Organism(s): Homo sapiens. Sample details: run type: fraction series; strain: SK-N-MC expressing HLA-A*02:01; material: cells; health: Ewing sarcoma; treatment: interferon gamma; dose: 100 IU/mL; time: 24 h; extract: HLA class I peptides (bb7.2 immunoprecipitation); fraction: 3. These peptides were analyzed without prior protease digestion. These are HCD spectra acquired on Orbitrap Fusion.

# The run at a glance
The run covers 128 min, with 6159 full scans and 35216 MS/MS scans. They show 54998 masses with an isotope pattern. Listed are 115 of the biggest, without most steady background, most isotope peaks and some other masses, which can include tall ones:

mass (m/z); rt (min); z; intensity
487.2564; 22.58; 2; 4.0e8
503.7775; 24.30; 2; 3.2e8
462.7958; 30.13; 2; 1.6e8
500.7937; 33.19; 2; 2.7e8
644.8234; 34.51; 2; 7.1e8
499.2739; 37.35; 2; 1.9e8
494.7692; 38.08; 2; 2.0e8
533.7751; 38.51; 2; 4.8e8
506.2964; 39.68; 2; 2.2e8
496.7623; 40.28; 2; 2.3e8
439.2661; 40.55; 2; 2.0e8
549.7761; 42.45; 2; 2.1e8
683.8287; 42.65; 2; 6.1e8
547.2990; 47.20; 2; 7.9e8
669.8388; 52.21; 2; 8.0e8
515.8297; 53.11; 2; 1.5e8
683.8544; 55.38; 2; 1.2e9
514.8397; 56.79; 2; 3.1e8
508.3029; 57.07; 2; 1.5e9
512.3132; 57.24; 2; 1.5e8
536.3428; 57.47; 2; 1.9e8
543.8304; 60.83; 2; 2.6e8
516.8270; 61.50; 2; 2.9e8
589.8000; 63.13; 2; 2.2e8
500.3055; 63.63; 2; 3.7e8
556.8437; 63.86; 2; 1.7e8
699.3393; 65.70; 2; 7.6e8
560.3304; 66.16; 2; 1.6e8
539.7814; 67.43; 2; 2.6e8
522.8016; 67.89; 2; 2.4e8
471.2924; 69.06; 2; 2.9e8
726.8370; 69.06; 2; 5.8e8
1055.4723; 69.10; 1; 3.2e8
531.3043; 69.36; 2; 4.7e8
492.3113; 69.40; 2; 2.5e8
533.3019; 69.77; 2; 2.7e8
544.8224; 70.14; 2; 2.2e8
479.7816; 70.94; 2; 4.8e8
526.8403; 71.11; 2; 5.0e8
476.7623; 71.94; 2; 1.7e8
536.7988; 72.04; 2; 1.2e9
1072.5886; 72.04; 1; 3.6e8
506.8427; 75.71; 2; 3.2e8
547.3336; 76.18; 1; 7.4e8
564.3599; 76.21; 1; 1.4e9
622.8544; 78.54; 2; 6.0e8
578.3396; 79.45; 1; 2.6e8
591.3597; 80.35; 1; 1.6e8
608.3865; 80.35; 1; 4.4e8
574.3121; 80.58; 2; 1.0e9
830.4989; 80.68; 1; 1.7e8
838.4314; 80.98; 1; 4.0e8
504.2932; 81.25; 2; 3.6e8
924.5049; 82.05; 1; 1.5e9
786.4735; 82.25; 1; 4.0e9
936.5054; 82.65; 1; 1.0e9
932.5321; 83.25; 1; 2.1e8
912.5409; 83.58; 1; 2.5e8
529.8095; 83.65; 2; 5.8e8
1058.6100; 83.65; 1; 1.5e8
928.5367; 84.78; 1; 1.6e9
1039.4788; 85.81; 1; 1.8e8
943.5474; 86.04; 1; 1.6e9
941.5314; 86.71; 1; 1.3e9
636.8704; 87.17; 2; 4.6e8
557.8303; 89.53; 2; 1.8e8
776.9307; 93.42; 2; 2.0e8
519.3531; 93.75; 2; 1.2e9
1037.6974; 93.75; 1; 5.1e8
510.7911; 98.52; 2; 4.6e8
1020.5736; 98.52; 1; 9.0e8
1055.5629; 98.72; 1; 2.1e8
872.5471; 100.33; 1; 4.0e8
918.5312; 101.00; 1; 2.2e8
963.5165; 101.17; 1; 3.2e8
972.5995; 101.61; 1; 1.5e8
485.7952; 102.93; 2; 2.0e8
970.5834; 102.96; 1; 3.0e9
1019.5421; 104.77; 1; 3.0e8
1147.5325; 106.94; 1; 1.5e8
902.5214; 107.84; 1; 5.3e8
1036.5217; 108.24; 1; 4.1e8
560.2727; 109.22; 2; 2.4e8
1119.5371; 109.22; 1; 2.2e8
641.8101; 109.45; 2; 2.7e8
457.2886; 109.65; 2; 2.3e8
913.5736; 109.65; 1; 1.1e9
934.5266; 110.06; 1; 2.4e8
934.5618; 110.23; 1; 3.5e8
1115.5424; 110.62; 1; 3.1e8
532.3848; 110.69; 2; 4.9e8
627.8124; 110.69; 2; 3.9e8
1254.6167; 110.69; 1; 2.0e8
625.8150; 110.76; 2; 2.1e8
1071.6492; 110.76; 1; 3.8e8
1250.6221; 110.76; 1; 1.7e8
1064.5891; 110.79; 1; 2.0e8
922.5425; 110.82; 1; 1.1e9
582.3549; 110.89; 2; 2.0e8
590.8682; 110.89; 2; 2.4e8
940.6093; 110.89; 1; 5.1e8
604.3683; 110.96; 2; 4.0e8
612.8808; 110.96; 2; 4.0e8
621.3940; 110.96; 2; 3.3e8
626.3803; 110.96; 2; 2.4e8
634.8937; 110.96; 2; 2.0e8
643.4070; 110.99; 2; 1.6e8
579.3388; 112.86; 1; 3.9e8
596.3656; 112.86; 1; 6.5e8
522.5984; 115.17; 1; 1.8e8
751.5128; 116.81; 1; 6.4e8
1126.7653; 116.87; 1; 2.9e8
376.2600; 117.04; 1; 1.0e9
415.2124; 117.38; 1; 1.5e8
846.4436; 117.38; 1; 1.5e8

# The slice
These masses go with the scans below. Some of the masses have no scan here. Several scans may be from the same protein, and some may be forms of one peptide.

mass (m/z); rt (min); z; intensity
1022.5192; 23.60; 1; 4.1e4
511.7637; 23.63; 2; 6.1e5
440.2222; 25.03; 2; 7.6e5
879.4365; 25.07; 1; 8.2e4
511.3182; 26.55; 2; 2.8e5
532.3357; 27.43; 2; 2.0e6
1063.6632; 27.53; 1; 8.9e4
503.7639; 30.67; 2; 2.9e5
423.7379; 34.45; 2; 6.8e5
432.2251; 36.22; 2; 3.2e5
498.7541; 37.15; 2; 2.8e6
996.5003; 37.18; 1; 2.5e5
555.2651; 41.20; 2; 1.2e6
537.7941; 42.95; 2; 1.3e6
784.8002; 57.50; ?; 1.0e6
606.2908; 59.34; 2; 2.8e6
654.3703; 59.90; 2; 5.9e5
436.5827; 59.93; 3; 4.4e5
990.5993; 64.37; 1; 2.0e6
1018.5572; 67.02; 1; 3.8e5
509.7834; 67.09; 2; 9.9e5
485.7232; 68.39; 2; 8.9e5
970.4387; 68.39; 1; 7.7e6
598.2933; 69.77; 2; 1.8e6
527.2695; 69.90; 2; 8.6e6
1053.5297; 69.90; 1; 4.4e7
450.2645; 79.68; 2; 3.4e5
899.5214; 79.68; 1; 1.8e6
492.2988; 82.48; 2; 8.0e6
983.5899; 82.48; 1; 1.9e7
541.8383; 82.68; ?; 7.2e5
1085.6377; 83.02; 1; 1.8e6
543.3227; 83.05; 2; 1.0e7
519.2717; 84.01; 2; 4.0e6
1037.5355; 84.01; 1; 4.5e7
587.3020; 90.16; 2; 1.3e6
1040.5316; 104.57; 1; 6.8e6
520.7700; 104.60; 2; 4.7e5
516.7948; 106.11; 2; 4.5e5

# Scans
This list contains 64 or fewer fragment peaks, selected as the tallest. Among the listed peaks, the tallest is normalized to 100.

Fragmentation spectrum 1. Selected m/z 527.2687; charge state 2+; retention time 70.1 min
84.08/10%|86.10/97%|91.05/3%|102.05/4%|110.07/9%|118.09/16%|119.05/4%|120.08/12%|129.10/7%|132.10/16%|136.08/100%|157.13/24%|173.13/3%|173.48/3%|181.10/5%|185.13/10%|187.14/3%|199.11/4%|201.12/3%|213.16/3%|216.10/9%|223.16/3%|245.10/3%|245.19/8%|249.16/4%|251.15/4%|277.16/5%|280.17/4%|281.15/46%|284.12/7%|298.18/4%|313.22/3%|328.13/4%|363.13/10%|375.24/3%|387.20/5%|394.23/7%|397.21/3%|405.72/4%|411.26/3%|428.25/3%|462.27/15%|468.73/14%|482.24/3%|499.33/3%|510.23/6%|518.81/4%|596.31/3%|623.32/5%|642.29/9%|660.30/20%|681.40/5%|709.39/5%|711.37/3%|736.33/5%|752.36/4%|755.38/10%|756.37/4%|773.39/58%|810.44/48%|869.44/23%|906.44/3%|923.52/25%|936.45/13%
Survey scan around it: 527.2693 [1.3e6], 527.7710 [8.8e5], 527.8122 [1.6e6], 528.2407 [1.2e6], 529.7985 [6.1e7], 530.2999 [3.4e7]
Peaks accounted for: 118.09 y1 +V, 281.15 y2 +Y, 394.23 y3 +I, 216.10 b2 +SQ, 363.13 b3 +M(+15.99), 660.30 b6 +PTV, 773.39 b7 +I, 936.45 b8 +Y, 596.31 b6-CH4SO, 642.29 b6-H2O, 709.39 b7-CH4SO, 755.38 b7-H2O, 173.13 internal TV-CO, 181.10 internal PT-H2O, 199.11 internal PT, 201.12 internal TV, 213.16 internal VI, 245.10 internal M(+15.99)P, 249.16 internal IY-CO, 277.16 internal IY, 280.17 internal PTV-H2O, 298.18 internal PTV, 411.26 internal PTVI, 86.10 immonium L/I, 136.08 immonium Y
Proposed peptide: SQM(+15.99)PTVIYV
Match confidence: high
Protein: Ligand-dependent nuclear receptor-interacting factor 1 (LRIF1, Q5T3J3)

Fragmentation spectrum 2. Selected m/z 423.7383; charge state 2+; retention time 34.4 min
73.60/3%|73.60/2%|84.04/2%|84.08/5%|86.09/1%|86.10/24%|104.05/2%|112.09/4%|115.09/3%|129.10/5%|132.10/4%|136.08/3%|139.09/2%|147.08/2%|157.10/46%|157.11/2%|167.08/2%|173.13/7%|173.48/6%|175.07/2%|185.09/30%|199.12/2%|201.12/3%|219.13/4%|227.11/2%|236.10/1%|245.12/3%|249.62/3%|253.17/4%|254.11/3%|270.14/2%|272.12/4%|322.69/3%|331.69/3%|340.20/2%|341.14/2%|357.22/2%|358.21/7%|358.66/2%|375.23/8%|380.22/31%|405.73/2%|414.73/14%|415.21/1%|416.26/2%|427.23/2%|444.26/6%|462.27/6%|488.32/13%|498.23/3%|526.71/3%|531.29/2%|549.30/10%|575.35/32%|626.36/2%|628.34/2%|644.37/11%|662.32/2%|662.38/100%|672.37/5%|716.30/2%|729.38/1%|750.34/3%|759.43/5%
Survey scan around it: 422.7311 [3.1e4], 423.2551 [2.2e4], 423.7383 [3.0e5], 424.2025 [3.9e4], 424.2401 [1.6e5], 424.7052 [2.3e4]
Peaks accounted for: 132.10 y1 +L, 219.13 y2 +S, 375.23 y3 +R, 488.32 y4 +I, 575.35 y5 +S, 662.38 y6 +S, 331.69 y6++, 759.43 y7 +P, 380.22 y7++, 185.09 b2 +SP, 272.12 b3 +S, 628.34 b6 +SIR, 201.12 y2-H2O, 357.22 y3-H2O, 358.21 y3-NH3, 644.37 y6-H2O, 322.69 y6-H2O++, 167.08 b2-H2O, 254.11 b3-H2O, 341.14 b4-H2O, 157.10 a2, 414.73 precursor-H2O++, 147.08 internal SS-CO, 175.07 internal SS, 444.26 internal SSIR, 86.10 immonium L/I, 112.09 immonium R-NH3
Proposed peptide: SPSSIRSL
Match confidence: high
Protein: DNA replication licensing factor MCM5 (MCM5, P33992)

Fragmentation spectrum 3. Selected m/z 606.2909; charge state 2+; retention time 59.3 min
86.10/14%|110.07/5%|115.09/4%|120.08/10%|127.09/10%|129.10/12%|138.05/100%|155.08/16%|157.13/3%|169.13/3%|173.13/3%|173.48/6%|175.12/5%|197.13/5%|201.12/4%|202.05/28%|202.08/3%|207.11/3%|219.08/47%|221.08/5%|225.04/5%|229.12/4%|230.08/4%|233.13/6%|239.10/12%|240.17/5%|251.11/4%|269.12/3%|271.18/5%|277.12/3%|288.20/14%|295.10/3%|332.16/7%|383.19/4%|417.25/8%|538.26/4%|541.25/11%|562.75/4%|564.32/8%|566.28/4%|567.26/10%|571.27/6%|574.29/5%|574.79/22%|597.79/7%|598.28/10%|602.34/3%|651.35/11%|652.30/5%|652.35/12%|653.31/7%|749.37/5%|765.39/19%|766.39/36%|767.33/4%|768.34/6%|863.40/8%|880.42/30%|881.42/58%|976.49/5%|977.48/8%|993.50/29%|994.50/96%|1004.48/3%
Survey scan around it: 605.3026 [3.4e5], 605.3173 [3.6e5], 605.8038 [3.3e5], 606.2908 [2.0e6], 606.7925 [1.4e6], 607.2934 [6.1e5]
Peaks accounted for: 288.20 y2 +RL, 417.25 y3 +E, 564.32 y4 +F, 651.35 y5 +S, 765.39 y6 +N, 880.42 y7 +D, 993.50 y8 +L, 219.08 b2 +AM(+15.99), 332.16 b3 +L, 271.18 y2-NH3, 155.08 b2-CH4SO, 383.19 b4-CH4SO, 574.29 precursor-CH4SO++, 86.10 immonium L/I, 120.08 immonium F
Proposed peptide: AM(+15.99)LDNSFERL
Match confidence: high
Protein: R3H domain-containing protein 4 (R3HDM4, Q96D70)

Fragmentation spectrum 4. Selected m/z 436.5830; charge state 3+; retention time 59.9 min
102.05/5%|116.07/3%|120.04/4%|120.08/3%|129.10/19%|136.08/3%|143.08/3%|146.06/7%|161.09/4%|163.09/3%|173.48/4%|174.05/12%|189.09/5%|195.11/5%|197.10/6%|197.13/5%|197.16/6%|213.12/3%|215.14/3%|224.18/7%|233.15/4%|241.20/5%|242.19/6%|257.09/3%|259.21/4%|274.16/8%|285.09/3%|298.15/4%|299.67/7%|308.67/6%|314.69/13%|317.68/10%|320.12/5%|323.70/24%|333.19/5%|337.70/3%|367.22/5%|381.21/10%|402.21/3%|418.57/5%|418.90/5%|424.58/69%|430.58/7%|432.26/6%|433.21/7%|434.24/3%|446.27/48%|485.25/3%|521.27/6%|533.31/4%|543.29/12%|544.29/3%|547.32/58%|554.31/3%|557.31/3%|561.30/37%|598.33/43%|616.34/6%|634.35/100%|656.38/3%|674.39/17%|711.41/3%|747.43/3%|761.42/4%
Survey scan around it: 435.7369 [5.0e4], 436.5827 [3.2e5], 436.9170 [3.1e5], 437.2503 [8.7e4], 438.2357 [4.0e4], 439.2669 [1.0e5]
Peaks accounted for: 432.26 y3 +KER, 561.30 y4 +E, 674.39 y5 +I, 337.70 y5++, 761.42 y6 +S, 381.21 y6++, 242.19 b2 +LK, 547.32 b5 +FSA, 274.16 b5++, 634.35 b6 +S, 317.68 b6++, 747.43 b7 +I, 543.29 y4-H2O, 656.38 y5-H2O, 224.18 b2-H2O, 616.34 b6-H2O, 308.67 b6-H2O++, 430.58 precursor-H2O+++, 102.05 immonium E, 120.08 immonium F
Proposed peptide: LKFSASIEKER
Match confidence: fairly high
Protein: Histone-lysine N-methyltransferase SETD2 (SETD2, Q9BYW2)

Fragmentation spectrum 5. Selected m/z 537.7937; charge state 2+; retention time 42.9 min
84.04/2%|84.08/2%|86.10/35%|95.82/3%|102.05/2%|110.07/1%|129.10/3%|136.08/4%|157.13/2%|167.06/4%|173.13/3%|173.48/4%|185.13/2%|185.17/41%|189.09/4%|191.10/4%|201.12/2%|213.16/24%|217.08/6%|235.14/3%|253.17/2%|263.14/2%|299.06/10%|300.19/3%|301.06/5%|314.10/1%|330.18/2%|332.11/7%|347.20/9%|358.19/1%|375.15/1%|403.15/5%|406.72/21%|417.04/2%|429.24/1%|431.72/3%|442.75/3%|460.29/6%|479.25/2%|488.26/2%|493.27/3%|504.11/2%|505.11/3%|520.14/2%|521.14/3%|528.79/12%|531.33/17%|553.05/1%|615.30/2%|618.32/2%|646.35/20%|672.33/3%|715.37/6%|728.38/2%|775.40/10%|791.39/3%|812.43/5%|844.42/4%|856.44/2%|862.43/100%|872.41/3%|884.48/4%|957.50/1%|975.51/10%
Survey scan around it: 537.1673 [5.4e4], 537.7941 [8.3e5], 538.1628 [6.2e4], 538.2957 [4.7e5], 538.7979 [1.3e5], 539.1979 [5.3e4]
Peaks accounted for: 191.10 y2 +TA, 347.20 y3 +R, 460.29 y4 +I, 531.33 y5 +A, 646.35 y6 +D, 775.40 y7 +E, 862.43 y8 +S, 431.72 y8++, 975.51 y9 +L, 488.26 y9++, 213.16 b2 +VL, 300.19 b3 +S, 429.24 b4 +E, 615.30 b6 +DA, 728.38 b7 +I, 884.48 b8 +R, 442.75 b8++, 493.27 b9++ +T, 330.18 y3-NH3, 844.42 y8-H2O, 957.50 y9-H2O, 479.25 y9-H2O++, 185.17 a2, 528.79 precursor-H2O++, 157.13 internal AI-CO, 173.13 internal LS-CO, 185.13 internal AI, 189.09 internal SE-CO, 201.12 internal LS, 217.08 internal SE, 314.10 internal SED-H2O, 332.11 internal SED, 403.15 internal SEDA, 84.04 immonium E-H2O, 86.10 immonium L/I, 102.05 immonium E
Proposed peptide: VLSEDAIRTA
Match confidence: high
Protein: Thymidylate kinase (DTYMK, P23919)

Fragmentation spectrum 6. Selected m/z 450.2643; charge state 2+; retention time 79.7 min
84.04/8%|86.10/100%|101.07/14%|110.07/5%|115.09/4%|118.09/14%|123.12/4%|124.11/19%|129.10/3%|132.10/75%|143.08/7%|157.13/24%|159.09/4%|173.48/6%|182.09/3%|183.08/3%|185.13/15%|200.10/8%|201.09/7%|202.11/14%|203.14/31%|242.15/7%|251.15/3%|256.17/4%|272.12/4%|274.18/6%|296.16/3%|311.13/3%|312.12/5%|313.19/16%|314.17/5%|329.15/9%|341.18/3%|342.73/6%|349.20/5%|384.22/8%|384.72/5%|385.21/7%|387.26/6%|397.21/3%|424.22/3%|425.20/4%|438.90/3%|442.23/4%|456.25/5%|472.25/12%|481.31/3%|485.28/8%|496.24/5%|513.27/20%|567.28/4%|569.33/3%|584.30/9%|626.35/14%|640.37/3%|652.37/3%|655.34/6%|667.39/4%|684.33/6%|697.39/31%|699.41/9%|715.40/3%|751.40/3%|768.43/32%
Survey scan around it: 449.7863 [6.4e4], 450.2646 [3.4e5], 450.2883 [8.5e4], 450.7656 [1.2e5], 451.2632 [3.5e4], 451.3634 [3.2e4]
Peaks accounted for: 132.10 y1 +L, 203.14 y2 +A, 274.18 y3 +A, 387.26 y4 +L, 143.08 b2 +AA, 242.15 b3 +V, 313.19 b4 +A, 442.23 b5 +E, 513.27 b6 +A, 626.35 b7 +L, 697.39 b8 +A, 768.43 b9 +A, 185.13 y2-H2O, 256.17 y3-H2O, 569.33 y6-H2O, 640.37 y7-H2O, 424.22 b5-H2O, 115.09 a2, 183.08 internal AE-H2O, 201.09 internal AE, 272.12 internal AEA, 296.16 internal EAL-H2O, 314.17 internal EAL, 385.21 internal AEAL, 84.04 immonium E-H2O, 86.10 immonium L/I
Proposed peptide: AAVAEALAAL
Match confidence: fairly high
Likely co-fragmented peptide: RLSDPDWIHLV [z=3] - 118.09 y1, 472.25 b4, 481.31 y4, 667.39 y5, 684.33 b6

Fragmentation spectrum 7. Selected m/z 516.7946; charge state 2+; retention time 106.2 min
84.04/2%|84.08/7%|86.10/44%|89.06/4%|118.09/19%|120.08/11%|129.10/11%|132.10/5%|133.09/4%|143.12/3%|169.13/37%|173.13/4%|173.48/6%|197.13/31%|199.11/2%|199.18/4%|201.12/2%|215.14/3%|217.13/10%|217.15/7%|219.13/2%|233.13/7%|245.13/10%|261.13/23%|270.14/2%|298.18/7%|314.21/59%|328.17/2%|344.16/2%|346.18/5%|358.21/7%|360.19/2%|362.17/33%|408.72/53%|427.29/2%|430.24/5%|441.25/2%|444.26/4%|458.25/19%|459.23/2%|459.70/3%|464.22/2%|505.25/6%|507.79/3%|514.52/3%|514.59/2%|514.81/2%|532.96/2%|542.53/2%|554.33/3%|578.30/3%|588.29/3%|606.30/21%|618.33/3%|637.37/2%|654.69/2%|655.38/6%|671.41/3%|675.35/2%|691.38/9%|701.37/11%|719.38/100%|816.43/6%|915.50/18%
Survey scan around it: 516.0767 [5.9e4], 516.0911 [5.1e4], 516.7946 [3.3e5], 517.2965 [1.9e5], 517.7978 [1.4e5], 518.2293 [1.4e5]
Peaks accounted for: 118.09 y1 +V, 217.15 y2 +V, 314.21 y3 +P, 427.29 y4 +L, 671.41 y6 +PF, 261.13 b2 +M(+15.99)I, 362.17 b3 +T, 459.23 b4 +P, 606.30 b5 +F, 719.38 b6 +L, 816.43 b7 +P, 915.50 b8 +V, 197.13 b2-CH4SO, 298.18 b3-CH4SO, 344.16 b3-H2O, 588.29 b5-H2O, 655.38 b6-CH4SO, 701.37 b6-H2O, 233.13 a2, 578.30 a5, 691.38 a6, 507.79 precursor-H2O++, 199.11 internal TP, 215.14 internal IT, 217.13 internal PF-CO, 245.13 internal PF, 328.17 internal TPF-H2O, 346.18 internal TPF, 358.21 internal PFL, 554.33 internal PFLPV, 86.10 immonium L/I, 120.08 immonium F
Proposed peptide: M(+15.99)ITPFLPVV
Match confidence: high
Protein: Male-specific lethal 1 homolog (MSL1, Q68DK7)

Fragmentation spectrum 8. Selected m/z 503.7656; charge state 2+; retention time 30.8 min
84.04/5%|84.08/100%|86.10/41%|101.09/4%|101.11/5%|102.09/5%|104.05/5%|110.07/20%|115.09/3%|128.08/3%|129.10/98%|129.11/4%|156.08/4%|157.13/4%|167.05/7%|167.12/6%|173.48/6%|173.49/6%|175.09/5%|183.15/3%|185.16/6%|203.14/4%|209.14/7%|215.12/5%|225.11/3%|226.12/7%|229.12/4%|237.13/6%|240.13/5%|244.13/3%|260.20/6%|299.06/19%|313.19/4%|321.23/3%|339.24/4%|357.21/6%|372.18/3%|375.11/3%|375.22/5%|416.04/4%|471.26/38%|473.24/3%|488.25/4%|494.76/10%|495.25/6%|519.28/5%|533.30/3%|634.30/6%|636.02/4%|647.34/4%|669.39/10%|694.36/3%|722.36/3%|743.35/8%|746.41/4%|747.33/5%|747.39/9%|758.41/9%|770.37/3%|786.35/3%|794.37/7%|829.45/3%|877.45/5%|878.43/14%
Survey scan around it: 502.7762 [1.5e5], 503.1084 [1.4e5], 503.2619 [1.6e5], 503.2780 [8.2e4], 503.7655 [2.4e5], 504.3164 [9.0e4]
Peaks accounted for: 260.20 y2 +KL, 375.22 y3 +D, 519.28 y5 +SG, 634.30 y6 +D, 747.39 y7 +I, 878.43 y8 +M, 488.25 b4, 747.33 b7 +SGD, 357.21 y3-H2O, 101.11 a1, 494.76 precursor-H2O++, 495.25 precursor-NH3++, 375.11 internal DSGD, 84.08 immonium K-NH3, 86.10 immonium L/I, 104.05 immonium M
Proposed peptide: KMIDSGDKL
Match confidence: high
Protein: DNA/RNA-binding protein KIN17 (KIN, O60870)

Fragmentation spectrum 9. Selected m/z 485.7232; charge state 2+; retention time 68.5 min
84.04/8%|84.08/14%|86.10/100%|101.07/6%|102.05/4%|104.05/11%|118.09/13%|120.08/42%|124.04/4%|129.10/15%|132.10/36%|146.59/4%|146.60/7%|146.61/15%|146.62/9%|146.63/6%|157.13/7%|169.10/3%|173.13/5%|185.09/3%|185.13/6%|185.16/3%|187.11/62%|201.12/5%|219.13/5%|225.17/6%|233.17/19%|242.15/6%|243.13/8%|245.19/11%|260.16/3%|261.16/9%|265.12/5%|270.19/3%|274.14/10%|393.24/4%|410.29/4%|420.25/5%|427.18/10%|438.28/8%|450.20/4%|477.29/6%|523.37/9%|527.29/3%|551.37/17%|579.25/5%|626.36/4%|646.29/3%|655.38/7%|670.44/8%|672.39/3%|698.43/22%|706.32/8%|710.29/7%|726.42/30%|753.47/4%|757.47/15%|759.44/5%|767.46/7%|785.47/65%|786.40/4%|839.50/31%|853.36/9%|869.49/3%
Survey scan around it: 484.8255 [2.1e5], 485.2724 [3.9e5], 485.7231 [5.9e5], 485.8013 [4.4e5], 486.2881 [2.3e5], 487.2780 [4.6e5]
Peaks accounted for: 118.09 y1 +V, 265.12 y2 +M(+15.99), 450.20 y5 +GGA, 579.25 y6 +E, 710.29 y7 +M, 261.16 b2 +FI, 706.32 b7, 853.36 b8 +M(+15.99), 201.12 y2-CH4SO, 646.29 y7-CH4SO, 233.17 a2, 84.04 immonium E-H2O, 86.10 immonium L/I, 102.05 immonium E, 104.05 immonium M, 120.08 immonium F
Proposed peptide: FIMEGGAM(+15.99)V
Match confidence: high
Protein: DNA replication licensing factor MCM5 (MCM5, P33992)

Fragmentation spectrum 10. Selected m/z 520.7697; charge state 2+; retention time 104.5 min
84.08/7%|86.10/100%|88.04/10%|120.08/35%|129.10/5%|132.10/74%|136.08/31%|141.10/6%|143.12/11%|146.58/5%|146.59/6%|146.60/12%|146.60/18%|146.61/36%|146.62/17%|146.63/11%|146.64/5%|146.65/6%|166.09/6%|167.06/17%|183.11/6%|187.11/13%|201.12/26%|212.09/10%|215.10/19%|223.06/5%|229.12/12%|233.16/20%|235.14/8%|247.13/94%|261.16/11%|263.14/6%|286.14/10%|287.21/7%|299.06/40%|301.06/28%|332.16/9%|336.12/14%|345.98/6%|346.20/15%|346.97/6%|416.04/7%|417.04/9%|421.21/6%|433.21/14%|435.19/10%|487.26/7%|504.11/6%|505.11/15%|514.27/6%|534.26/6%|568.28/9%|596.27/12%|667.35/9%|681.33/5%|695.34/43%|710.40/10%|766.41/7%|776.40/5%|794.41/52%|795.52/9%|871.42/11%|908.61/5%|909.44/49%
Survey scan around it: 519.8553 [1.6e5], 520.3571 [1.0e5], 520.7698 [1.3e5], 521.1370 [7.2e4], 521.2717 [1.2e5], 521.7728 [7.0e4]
Peaks accounted for: 132.10 y1 +L, 247.13 y2 +D, 346.20 y3 +V, 261.16 b2 +FL, 433.21 b4 +GD, 596.27 b5 +Y, 695.34 b6 +V, 794.41 b7 +V, 909.44 b8 +D, 229.12 y2-H2O, 776.40 b7-H2O, 233.16 a2, 568.28 a5, 667.35 a6, 766.41 a7, 187.11 internal VD-CO, 215.10 internal VD, 235.14 internal YV-CO, 263.14 internal YV, 286.14 internal LGD, 336.12 internal GDY, 435.19 internal GDYV, 86.10 immonium L/I, 88.04 immonium D, 120.08 immonium F, 136.08 immonium Y
Proposed peptide: FLGDYVVDL
Match confidence: high
Protein: Intermembrane lipid transfer protein VPS13A (VPS13A, Q96RL7)

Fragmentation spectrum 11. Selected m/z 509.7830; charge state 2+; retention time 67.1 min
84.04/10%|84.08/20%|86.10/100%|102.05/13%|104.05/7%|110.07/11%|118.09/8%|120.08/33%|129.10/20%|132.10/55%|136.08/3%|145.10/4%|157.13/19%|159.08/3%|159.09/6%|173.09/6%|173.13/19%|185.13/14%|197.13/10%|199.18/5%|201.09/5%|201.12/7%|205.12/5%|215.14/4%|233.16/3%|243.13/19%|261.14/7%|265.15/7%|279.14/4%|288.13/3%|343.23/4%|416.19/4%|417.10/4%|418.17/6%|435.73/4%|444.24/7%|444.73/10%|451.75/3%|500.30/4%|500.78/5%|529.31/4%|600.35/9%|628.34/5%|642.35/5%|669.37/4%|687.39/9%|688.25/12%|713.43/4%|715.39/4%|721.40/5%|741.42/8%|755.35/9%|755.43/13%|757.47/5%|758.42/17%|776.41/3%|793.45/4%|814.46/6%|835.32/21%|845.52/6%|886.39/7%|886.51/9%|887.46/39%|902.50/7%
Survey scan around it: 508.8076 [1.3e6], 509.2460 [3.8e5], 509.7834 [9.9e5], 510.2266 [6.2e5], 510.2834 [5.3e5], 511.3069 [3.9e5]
Peaks accounted for: 132.10 y1 +L, 261.14 y2 +E, 343.23 b3 +KLT, 529.31 b4 +W, 600.35 b5 +A, 687.39 b6 +S, 758.42 b7 +A, 887.46 b8 +E, 444.24 b8++, 243.13 y2-H2O, 669.37 b6-H2O, 500.78 precursor-H2O++, 159.08 internal AS, 173.09 internal AE-CO, 197.13 internal LT-H2O, 201.09 internal AE, 215.14 internal LT, 288.13 internal TW, 84.04 immonium E-H2O, 84.08 immonium K-NH3, 86.10 immonium L/I, 102.05 immonium E, 159.09 immonium W
Proposed peptide: KLTWASAEL
Match confidence: high
Protein: Protein ZNRD2 (ZNRD2, O60232)

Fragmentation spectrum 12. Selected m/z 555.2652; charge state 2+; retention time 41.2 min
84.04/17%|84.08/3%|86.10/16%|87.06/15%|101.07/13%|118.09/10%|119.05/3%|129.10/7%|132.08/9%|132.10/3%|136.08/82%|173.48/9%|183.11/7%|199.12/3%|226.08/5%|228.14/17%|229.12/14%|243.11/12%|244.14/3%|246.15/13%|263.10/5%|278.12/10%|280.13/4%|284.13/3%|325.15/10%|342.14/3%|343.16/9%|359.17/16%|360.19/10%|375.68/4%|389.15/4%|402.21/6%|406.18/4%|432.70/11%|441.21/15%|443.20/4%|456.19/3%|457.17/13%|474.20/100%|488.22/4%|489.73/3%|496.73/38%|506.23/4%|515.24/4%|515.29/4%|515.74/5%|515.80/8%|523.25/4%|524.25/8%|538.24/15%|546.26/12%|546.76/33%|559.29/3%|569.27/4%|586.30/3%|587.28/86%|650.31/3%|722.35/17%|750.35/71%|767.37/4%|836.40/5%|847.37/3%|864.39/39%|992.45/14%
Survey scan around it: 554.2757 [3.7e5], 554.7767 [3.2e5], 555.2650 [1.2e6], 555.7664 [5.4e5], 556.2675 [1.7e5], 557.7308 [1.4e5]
Peaks accounted for: 118.09 y1 +V, 246.15 y2 +Q, 360.19 y3 +N, 523.25 y4 +Y, 244.14 b2 +RS, 359.17 b3 +D, 474.20 b4 +D, 587.28 b5 +I, 750.35 b6 +Y, 375.68 b6++, 864.39 b7 +N, 432.70 b7++, 992.45 b8 +Q, 496.73 b8++, 228.14 y2-H2O, 229.12 y2-NH3, 343.16 y3-NH3, 506.23 y4-NH3, 342.14 b3-NH3, 456.19 b4-H2O, 457.17 b4-NH3, 569.27 b5-H2O, 847.37 b7-NH3, 488.22 b8-NH3++, 559.29 a5, 722.35 a6, 836.40 a7, 546.26 precursor-H2O++, 546.76 precursor-NH3++, 243.11 internal NQ, 278.12 internal YN, 406.18 internal YNQ, 84.04 immonium Q-NH3, 86.10 immonium L/I, 87.06 immonium N, 101.07 immonium Q, 136.08 immonium Y
Proposed peptide: RSDDIYNQV
Match confidence: high
Protein: WASH complex subunit 5 (WASHC5, Q12768)

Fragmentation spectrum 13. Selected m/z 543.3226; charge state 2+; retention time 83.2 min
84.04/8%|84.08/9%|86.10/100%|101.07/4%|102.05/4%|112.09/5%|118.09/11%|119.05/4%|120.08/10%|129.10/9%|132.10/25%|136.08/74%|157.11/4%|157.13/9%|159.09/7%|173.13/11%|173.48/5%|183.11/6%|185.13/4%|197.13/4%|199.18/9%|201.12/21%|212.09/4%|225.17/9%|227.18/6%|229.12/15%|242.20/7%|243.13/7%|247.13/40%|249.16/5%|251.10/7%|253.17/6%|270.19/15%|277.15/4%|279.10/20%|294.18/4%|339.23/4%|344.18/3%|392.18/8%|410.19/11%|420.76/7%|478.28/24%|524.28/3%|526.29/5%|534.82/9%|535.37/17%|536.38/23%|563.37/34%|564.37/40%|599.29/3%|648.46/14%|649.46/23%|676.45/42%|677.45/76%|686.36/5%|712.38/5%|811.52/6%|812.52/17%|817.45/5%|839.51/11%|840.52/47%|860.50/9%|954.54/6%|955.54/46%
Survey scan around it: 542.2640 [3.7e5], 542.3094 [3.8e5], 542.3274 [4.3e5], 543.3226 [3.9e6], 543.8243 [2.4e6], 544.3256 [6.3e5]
Peaks accounted for: 132.10 y1 +I, 247.13 y2 +D, 410.19 y3 +Y, 270.19 b2 +RL, 563.37 b5 +PPV, 676.45 b6 +L, 839.51 b7 +Y, 954.54 b8 +D, 229.12 y2-H2O, 392.18 y3-H2O, 253.17 b2-NH3, 242.20 a2, 535.37 a5, 648.46 a6, 811.52 a7, 294.18 internal PPV, 86.10 immonium L/I, 112.09 immonium R-NH3, 136.08 immonium Y
Proposed peptide: RLPPVLYDI
Match confidence: high
Protein: DDB1- and CUL4-associated factor 5 (DCAF5, Q96JK2)

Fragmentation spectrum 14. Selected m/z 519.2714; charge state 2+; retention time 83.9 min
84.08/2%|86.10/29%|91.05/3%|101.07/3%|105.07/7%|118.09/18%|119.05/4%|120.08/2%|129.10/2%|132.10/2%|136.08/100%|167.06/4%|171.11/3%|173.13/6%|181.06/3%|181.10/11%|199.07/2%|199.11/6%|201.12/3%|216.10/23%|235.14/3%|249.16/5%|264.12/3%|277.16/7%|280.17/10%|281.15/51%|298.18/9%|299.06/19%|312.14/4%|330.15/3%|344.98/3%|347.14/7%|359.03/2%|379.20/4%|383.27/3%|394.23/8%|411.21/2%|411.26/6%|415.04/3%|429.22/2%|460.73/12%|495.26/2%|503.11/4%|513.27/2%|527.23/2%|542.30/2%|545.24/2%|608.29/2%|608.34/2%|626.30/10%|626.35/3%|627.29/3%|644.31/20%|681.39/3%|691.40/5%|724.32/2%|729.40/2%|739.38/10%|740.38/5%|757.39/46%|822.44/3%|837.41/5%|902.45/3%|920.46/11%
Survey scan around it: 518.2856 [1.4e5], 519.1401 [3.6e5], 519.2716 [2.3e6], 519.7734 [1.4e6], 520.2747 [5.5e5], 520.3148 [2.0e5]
Against scan 1, the neutral mass is about 15.99 Da lighter. Recurring here: scan 1's b2, y1, y2 and y3. Moved by the same mass: scan 1's b3 to 347.14, b6 to 644.31, b7 to 757.39, b8 to 920.46.
Peaks accounted for: 118.09 y1 +V, 281.15 y2 +Y, 394.23 y3 +I, 691.40 y6 +PTV, 822.44 y7 +M, 216.10 b2 +SQ, 347.14 b3 +M, 545.24 b5 +PT, 644.31 b6 +V, 757.39 b7 +I, 920.46 b8 +Y, 199.07 b2-NH3, 527.23 b5-H2O, 626.30 b6-H2O, 739.38 b7-H2O, 902.45 b8-H2O, 729.40 a7, 171.11 internal PT-CO, 173.13 internal TV-CO, 181.10 internal PT-H2O, 199.11 internal PT, 201.12 internal TV, 249.16 internal IY-CO, 277.16 internal IY, 280.17 internal PTV-H2O, 298.18 internal PTV, 312.14 internal MPT-H2O, 330.15 internal MPT, 411.26 internal PTVI, 429.22 internal MPTV, 86.10 immonium L/I, 101.07 immonium Q, 136.08 immonium Y
Proposed peptide: SQMPTVIYV
Match confidence: high
Protein: Ligand-dependent nuclear receptor-interacting factor 1 (LRIF1, Q5T3J3)

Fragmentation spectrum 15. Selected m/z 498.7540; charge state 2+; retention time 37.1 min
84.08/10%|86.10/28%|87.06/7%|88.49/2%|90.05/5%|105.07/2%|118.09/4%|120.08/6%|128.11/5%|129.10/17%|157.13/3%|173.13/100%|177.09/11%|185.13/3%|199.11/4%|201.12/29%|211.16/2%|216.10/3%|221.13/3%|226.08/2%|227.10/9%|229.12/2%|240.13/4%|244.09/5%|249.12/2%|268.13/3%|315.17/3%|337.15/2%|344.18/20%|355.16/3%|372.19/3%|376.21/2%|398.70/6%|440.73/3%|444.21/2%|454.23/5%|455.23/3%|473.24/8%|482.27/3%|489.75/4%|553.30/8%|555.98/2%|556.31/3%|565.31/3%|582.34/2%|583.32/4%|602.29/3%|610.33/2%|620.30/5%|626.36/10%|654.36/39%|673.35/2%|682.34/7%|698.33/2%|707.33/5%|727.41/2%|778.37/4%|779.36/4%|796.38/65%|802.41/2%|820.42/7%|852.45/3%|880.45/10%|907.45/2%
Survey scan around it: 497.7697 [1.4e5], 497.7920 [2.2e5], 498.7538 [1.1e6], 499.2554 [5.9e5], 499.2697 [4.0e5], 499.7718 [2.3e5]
Peaks accounted for: 90.05 y1 +A, 177.09 y2 +S, 553.30 y5 +KTF, 682.34 y6 +E, 796.38 y7 +N, 398.70 y7++, 201.12 b2 +SI, 315.17 b3 +N, 444.21 b4 +E, 673.35 b6 +KT, 820.42 b7 +F, 907.45 b8 +S, 454.23 b8++, 778.37 y7-H2O, 779.36 y7-NH3, 802.41 b7-H2O, 173.13 a2, 489.75 precursor-H2O++, 216.10 internal NE-CO, 221.13 internal TF-CO, 226.08 internal NE-H2O, 244.09 internal NE, 249.12 internal TF, 372.19 internal NEK, 473.24 internal NEKT, 84.08 immonium K-NH3, 86.10 immonium L/I, 87.06 immonium N, 120.08 immonium F
Proposed peptide: SINEKTFSA
Match confidence: high
Protein: DNA/RNA-binding protein KIN17 (KIN, O60870)
Likely co-fragmented peptide: RVPETAPEV [z=2] - 118.09 y1, 344.18 y3, 482.27 b4, 583.32 b5, 654.36 b6, 880.45 b8

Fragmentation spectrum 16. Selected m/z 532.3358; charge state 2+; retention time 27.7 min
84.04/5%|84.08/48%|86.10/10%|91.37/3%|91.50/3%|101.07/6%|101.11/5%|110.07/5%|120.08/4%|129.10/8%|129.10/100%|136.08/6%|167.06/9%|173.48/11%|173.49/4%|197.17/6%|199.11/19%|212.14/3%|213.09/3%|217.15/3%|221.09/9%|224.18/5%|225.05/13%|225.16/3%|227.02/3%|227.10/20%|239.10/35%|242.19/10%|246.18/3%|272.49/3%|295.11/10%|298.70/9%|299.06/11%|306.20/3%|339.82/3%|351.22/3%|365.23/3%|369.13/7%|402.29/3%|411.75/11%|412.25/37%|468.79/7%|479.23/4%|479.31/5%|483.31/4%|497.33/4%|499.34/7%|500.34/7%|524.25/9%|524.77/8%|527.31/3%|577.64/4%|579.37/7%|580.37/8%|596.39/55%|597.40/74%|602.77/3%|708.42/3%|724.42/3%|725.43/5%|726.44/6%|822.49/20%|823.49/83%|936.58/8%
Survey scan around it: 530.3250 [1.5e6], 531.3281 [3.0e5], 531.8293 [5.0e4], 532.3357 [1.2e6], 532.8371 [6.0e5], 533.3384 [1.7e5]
Peaks accounted for: 246.18 y2 +KV, 402.29 y3 +R, 499.34 y4 +P, 596.39 y5 +P, 298.70 y5++, 725.43 y6 +E, 822.49 y7 +P, 411.75 y7++, 242.19 b2 +KL, 579.37 y5-NH3, 224.18 b2-H2O, 225.16 b2-NH3, 101.11 a1, 84.04 immonium E-H2O, 84.08 immonium K-NH3, 86.10 immonium L/I
Proposed peptide: KLPEPPRKV
Match confidence: high
Protein: Butyrophilin subfamily 3 member A3 (BTN3A3, O00478)

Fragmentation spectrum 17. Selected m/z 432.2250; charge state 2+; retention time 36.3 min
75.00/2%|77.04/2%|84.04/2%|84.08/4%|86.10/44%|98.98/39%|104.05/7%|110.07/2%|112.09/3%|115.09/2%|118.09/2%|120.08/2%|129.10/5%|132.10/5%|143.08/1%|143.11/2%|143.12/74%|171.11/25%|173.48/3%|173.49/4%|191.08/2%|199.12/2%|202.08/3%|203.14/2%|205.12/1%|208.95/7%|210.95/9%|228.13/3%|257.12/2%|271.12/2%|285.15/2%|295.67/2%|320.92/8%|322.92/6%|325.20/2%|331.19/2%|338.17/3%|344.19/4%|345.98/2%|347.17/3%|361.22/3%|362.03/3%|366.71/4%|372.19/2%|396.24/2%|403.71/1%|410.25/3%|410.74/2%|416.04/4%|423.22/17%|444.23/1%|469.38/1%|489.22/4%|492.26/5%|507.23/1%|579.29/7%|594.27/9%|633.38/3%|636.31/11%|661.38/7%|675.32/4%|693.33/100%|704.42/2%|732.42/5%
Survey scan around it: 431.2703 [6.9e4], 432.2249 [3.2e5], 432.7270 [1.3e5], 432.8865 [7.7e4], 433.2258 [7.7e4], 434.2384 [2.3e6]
Peaks accounted for: 118.09 y1 +V, 205.12 y2 +S, 361.22 y3 +R, 492.26 y4 +M, 579.29 y5 +S, 636.31 y6 +G, 693.33 y7 +G, 347.17 y7++, 403.71 y8++ +L, 171.11 b2 +GL, 228.13 b3 +G, 285.15 b4 +G, 372.19 b5 +S, 344.19 y3-NH3, 675.32 y7-H2O, 338.17 y7-H2O++, 143.12 a2, 423.22 precursor-H2O++, 202.08 internal GGS, 86.10 immonium L/I, 104.05 immonium M, 112.09 immonium R-NH3
Proposed peptide: GLGGSMRSV
Match confidence: high
Protein: DDB1- and CUL4-associated factor 5 (DCAF5, Q96JK2)

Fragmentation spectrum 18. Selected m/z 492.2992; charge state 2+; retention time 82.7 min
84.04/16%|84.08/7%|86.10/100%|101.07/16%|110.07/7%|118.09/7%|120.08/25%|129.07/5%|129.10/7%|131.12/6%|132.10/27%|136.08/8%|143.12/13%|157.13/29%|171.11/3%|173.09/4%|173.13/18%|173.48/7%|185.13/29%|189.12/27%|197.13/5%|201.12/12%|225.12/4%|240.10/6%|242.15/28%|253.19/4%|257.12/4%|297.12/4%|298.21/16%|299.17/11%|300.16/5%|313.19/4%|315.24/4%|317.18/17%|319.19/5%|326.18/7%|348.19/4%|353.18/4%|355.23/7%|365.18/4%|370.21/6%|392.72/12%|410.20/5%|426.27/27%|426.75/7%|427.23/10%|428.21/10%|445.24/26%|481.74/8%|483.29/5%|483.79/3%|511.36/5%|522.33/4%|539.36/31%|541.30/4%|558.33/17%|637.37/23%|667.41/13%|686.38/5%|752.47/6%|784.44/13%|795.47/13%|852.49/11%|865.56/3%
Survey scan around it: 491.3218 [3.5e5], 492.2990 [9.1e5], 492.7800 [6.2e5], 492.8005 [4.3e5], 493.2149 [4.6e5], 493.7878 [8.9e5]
Peaks accounted for: 132.10 y1 +L, 189.12 y2 +G, 317.18 y3 +Q, 445.24 y4 +Q, 558.33 y5 +I, 686.38 y6 +Q, 185.13 b2 +AL, 298.21 b3 +L, 426.27 b4 +Q, 539.36 b5 +I, 667.41 b6 +Q, 795.47 b7 +Q, 852.49 b8 +G, 171.11 y2-H2O, 299.17 y3-H2O, 300.16 y3-NH3, 427.23 y4-H2O, 428.21 y4-NH3, 541.30 y5-NH3, 522.33 b5-NH3, 157.13 a2, 511.36 a5, 483.29 precursor-H2O++, 483.79 precursor-NH3++, 242.15 internal LQ, 257.12 internal QQ, 355.23 internal LLQ, 370.21 internal QIQ, 84.04 immonium Q-NH3, 86.10 immonium L/I, 101.07 immonium Q
Proposed peptide: ALLQIQQGL
Match confidence: high
Protein: Ubiquilin-4 (UBQLN4, Q9NRR5) (or a close relative)

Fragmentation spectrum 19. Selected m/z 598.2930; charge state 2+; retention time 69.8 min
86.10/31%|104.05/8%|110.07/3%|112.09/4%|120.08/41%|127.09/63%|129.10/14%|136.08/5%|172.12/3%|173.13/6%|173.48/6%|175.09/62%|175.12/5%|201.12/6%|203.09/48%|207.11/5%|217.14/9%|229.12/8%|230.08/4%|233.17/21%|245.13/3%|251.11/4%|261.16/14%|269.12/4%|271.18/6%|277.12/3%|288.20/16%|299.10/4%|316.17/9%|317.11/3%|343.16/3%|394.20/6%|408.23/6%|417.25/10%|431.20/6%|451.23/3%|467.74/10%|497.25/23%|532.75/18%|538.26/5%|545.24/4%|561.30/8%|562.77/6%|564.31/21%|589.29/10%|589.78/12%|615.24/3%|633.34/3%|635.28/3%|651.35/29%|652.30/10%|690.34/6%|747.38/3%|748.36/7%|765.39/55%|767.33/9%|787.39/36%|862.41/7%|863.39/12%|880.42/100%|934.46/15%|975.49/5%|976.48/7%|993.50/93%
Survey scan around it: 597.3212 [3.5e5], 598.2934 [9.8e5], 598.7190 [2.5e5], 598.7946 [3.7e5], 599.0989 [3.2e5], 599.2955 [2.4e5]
Compared with scan 3, this peptide measures about 16.00 Da lighter. The peaks in common include scan 3's y2, y3, y4, y5, y6, y7 and y8. Moved by the same mass: scan 3's b2 to 203.09, b3 to 316.17.
Peaks accounted for: 288.20 y2 +RL, 417.25 y3 +E, 564.31 y4 +F, 651.35 y5 +S, 765.39 y6 +N, 880.42 y7 +D, 993.50 y8 +L, 497.25 y8++, 562.77 y9++ +M, 203.09 b2 +AM, 316.17 b3 +L, 431.20 b4 +D, 545.24 b5 +N, 532.75 b9++, 271.18 y2-NH3, 633.34 y5-H2O, 747.38 y6-H2O, 748.36 y6-NH3, 862.41 y7-H2O, 863.39 y7-NH3, 975.49 y8-H2O, 976.48 y8-NH3, 615.24 b6-NH3, 175.09 a2, 589.29 precursor-H2O++, 589.78 precursor-NH3++, 201.12 internal LD-CO, 217.14 internal ML-CO, 229.12 internal LD, 230.08 internal DN, 245.13 internal ML, 277.12 internal FE, 299.10 internal DNS-H2O, 317.11 internal DNS, 343.16 internal LDN, 86.10 immonium L/I, 104.05 immonium M, 112.09 immonium R-NH3, 120.08 immonium F
Proposed peptide: AMLDNSFERL
Match confidence: high
Protein: R3H domain-containing protein 4 (R3HDM4, Q96D70)

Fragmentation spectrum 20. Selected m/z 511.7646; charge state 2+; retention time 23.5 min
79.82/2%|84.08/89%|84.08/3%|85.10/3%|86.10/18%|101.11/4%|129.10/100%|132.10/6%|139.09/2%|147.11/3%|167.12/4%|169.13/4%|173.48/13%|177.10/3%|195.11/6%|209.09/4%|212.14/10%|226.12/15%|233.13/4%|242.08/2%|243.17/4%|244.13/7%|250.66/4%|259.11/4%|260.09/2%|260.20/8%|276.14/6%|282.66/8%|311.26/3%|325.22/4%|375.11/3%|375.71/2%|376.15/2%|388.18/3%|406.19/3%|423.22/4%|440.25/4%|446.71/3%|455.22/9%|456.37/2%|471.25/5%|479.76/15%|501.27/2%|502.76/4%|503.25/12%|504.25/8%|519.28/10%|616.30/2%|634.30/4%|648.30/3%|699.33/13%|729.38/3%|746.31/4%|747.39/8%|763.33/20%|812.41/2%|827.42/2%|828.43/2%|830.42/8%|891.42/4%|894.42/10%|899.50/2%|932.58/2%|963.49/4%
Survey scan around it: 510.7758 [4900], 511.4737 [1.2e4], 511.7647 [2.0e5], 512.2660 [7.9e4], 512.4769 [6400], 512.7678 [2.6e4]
Relative to scan 8, the neutral mass is about 16.00 Da heavier. The peaks in common include that scan's y2, y5, y6 and y7. Shifted by that mass: that scan's b4 to 504.25, b7 to 763.33, y8 to 894.42.
Peaks accounted for: 132.10 y1 +L, 260.20 y2 +K, 519.28 y5 +SGD, 634.30 y6 +D, 747.39 y7 +I, 894.42 y8 +M(+15.99), 276.14 b2 +KM(+15.99), 504.25 b4 +ID, 648.30 b6 +SG, 763.33 b7 +D, 891.42 b8 +K, 243.17 y2-NH3, 501.27 y5-H2O, 616.30 y6-H2O, 729.38 y7-H2O, 830.42 y8-CH4SO, 212.14 b2-CH4SO, 259.11 b2-NH3, 325.22 b3-CH4SO, 440.25 b4-CH4SO, 699.33 b7-CH4SO, 746.31 b7-NH3, 827.42 b8-CH4SO, 101.11 a1, 479.76 precursor-CH4SO++, 502.76 precursor-H2O++, 503.25 precursor-NH3++, 242.08 internal DSG-H2O, 260.09 internal DSG, 375.11 internal DSGD, 376.15 internal M(+15.99)ID, 388.18 internal SGDK, 84.08 immonium K-NH3, 86.10 immonium L/I, 828.43 b8-CH4SO 13C
Proposed peptide: KM(+15.99)IDSGDKL
Match confidence: high
Protein: DNA/RNA-binding protein KIN17 (KIN, O60870)

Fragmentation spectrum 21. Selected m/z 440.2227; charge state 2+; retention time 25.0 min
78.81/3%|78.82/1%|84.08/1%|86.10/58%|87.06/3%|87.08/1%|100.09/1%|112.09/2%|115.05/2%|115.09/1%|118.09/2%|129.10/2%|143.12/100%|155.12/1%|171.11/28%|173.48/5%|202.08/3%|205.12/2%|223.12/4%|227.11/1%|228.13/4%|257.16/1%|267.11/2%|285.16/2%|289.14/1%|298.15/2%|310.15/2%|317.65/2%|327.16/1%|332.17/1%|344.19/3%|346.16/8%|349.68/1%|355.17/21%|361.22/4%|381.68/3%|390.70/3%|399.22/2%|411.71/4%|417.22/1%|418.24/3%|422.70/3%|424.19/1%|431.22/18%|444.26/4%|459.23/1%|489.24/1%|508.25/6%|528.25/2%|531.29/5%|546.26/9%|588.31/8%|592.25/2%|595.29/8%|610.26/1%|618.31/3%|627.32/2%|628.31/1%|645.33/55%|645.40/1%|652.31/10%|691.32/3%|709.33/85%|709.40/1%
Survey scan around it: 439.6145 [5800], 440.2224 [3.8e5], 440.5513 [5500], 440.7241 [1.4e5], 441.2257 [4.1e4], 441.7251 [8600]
Against scan 17, the neutral mass is about 16.00 Da heavier. Shared peaks include scan 17's b2, b3, b4, y1, y2 and y3. Moved by the same mass, divided by the ion's charge: that scan's y4 to 508.25, y5 to 595.29, y6 to 652.31, y7 to 709.33, y7++ to 355.17.
Peaks accounted for: 118.09 y1 +V, 205.12 y2 +S, 361.22 y3 +R, 508.25 y4 +M(+15.99), 595.29 y5 +S, 298.15 y5++, 652.31 y6 +G, 709.33 y7 +G, 355.17 y7++, 411.71 y8++ +L, 171.11 b2 +GL, 228.13 b3 +G, 285.16 b4 +G, 381.68 b8++, 344.19 y3-NH3, 444.26 y4-CH4SO, 531.29 y5-CH4SO, 289.14 y5-H2O++, 588.31 y6-CH4SO, 317.65 y6-H2O++, 645.33 y7-CH4SO, 691.32 y7-H2O, 346.16 y7-H2O++, 143.12 a2, 257.16 a4, 431.22 precursor-H2O++, 87.06 internal GG-CO, 115.05 internal GG, 202.08 internal GGS, 86.10 immonium L/I, 112.09 immonium R-NH3
Proposed peptide: GLGGSM(+15.99)RSV
Match confidence: high
Protein: DDB1- and CUL4-associated factor 5 (DCAF5, Q96JK2)

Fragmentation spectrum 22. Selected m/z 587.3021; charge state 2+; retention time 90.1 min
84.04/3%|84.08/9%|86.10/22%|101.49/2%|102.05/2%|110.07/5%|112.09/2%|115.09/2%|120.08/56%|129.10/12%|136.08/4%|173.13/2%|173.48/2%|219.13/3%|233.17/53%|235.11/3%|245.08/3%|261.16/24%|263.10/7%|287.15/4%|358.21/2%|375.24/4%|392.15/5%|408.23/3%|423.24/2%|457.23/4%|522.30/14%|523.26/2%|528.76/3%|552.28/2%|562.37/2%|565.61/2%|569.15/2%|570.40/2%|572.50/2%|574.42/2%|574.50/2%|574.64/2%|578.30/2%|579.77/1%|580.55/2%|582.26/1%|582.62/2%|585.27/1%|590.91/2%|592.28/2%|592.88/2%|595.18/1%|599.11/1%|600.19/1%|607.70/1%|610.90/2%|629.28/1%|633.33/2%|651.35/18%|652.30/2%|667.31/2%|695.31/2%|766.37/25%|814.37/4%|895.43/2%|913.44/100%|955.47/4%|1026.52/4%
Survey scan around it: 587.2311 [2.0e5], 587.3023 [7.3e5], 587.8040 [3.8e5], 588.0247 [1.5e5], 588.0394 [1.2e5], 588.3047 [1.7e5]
Peaks accounted for: 219.13 y2 +TV, 375.24 y3 +R, 522.30 y4 +F, 651.35 y5 +E, 766.37 y6 +D, 913.44 y7 +F, 457.23 y7++, 1026.52 y8 +I, 261.16 b2 +FI, 408.23 b3 +F, 523.26 b4 +D, 652.30 b5 +E, 955.47 b7 +FR, 528.76 b8++ +T, 358.21 y3-NH3, 633.33 y5-H2O, 895.43 y7-H2O, 233.17 a2, 578.30 precursor-H2O++, 235.11 internal FD-CO, 245.08 internal DE, 263.10 internal FD, 392.15 internal FDE, 84.04 immonium E-H2O, 86.10 immonium L/I, 102.05 immonium E, 112.09 immonium R-NH3, 120.08 immonium F
Proposed peptide: FIFDEFRTV
Match confidence: high
Protein: WASH complex subunit 5 (WASHC5, Q12768)

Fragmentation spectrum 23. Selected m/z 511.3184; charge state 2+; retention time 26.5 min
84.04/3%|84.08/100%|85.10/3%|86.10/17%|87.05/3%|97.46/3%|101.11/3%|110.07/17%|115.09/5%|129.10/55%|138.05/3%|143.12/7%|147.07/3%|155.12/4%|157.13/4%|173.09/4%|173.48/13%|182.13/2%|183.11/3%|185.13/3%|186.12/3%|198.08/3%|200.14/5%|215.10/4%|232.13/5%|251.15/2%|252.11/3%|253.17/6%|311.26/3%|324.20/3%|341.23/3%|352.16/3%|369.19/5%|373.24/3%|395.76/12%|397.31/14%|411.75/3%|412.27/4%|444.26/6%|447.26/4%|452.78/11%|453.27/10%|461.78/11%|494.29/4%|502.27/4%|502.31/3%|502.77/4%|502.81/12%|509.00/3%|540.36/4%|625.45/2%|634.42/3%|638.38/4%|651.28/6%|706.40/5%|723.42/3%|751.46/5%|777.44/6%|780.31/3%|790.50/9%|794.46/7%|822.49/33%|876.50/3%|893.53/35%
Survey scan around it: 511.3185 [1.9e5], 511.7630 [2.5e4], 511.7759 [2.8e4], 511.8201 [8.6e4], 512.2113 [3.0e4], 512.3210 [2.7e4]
Peaks accounted for: 232.13 y2 +NV, 369.19 y3 +H, 638.38 y5 +RI, 751.46 y6 +L, 822.49 y7 +A, 411.75 y7++, 893.53 y8 +A, 200.14 b2 +KA, 540.36 b5 +ALR, 790.50 b7 +IH, 395.76 b7++, 452.78 b8++ +N, 215.10 y2-NH3, 352.16 y3-NH3, 876.50 y8-NH3, 182.13 b2-H2O, 183.11 b2-NH3, 253.17 b3-H2O, 444.26 b8-NH3++, 101.11 a1, 502.31 precursor-H2O++, 502.81 precursor-NH3++, 341.23 internal ALR, 412.27 internal AALR, 84.08 immonium K-NH3, 86.10 immonium L/I, 87.05 immonium N, 110.07 immonium H
Proposed peptide: KAALRIHNV
Match confidence: high
Protein: Butyrophilin subfamily 3 member A3 (BTN3A3, O00478) (or a close relative)

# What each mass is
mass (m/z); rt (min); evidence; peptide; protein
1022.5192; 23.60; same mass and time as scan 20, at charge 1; KM(+15.99)IDSGDKL; KIN
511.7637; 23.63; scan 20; KM(+15.99)IDSGDKL; KIN
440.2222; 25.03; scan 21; GLGGSM(+15.99)RSV; DCAF5
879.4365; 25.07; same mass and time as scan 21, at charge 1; GLGGSM(+15.99)RSV; DCAF5
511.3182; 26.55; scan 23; KAALRIHNV; BTN3A3 (or a close relative)
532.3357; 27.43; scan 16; KLPEPPRKV; BTN3A3
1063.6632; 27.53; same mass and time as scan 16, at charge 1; KLPEPPRKV; BTN3A3
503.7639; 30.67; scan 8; KMIDSGDKL; KIN
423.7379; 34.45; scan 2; SPSSIRSL; MCM5
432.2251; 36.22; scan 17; GLGGSMRSV; DCAF5
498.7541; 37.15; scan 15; SINEKTFSA; KIN
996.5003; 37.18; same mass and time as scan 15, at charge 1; SINEKTFSA; KIN
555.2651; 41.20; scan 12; RSDDIYNQV; WASHC5
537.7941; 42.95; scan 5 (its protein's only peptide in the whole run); VLSEDAIRTA; DTYMK (rests on one peptide)
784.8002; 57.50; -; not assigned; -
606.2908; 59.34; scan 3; AM(+15.99)LDNSFERL; R3HDM4
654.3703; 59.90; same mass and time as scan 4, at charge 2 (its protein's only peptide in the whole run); LKFSASIEKER; SETD2 (rests on one peptide)
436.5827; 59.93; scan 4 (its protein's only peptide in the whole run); LKFSASIEKER; SETD2 (rests on one peptide)
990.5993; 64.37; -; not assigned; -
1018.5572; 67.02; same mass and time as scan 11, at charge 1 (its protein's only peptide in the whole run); KLTWASAEL; ZNRD2 (rests on one peptide)
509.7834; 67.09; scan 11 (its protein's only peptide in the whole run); KLTWASAEL; ZNRD2 (rests on one peptide)
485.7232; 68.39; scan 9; FIMEGGAM(+15.99)V; MCM5
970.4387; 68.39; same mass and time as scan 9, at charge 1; FIMEGGAM(+15.99)V; MCM5
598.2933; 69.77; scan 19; AMLDNSFERL; R3HDM4
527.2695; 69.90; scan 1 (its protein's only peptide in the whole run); SQM(+15.99)PTVIYV; LRIF1 (rests on one peptide)
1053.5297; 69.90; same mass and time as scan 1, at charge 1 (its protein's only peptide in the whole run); SQM(+15.99)PTVIYV; LRIF1 (rests on one peptide)
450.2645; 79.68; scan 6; AAVAEALAAL; -
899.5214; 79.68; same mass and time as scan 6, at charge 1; AAVAEALAAL; -
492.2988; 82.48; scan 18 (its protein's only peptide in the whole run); ALLQIQQGL; UBQLN4 (or a close relative) (rests on one peptide)
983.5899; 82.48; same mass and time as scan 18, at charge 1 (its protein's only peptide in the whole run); ALLQIQQGL; UBQLN4 (or a close relative) (rests on one peptide)
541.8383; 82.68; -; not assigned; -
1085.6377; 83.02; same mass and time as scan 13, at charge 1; RLPPVLYDI; DCAF5
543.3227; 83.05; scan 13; RLPPVLYDI; DCAF5
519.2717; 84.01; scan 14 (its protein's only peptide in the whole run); SQMPTVIYV; LRIF1 (rests on one peptide)
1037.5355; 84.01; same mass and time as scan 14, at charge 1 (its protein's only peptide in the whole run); SQMPTVIYV; LRIF1 (rests on one peptide)
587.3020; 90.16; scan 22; FIFDEFRTV; WASHC5
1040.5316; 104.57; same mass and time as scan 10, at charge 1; FLGDYVVDL; VPS13A
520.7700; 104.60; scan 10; FLGDYVVDL; VPS13A
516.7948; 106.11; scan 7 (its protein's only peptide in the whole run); M(+15.99)ITPFLPVV; MSL1 (rests on one peptide)

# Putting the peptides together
- Scans 2 and 9: 2 peptides of DNA replication licensing factor MCM5 (MCM5, P33992). These scans cover residues 133-140 and 427-435 of its 734 residues.
- Scans 8, 15 and 20: 2 peptides of DNA/RNA-binding protein KIN17 (KIN, O60870). These scans cover residues 317-325 and 359-367 of its 393 residues.
- Scans 12 and 22: 2 peptides of WASH complex subunit 5 (WASHC5, Q12768). These scans cover residues 230-238 and 1150-1158 of its 1159 residues.
- Scans 13, 17 and 21: 2 peptides of DDB1- and CUL4-associated factor 5 (DCAF5, Q96JK2). These scans cover residues 6-14 and 254-262 of its 942 residues.
- Scans 16 and 23: 2 peptides of Butyrophilin subfamily 3 member A3 (BTN3A3, O00478). These scans cover residues 108-116 and 453-461 of its 584 residues. 1 of the peptides could also come from a close relative.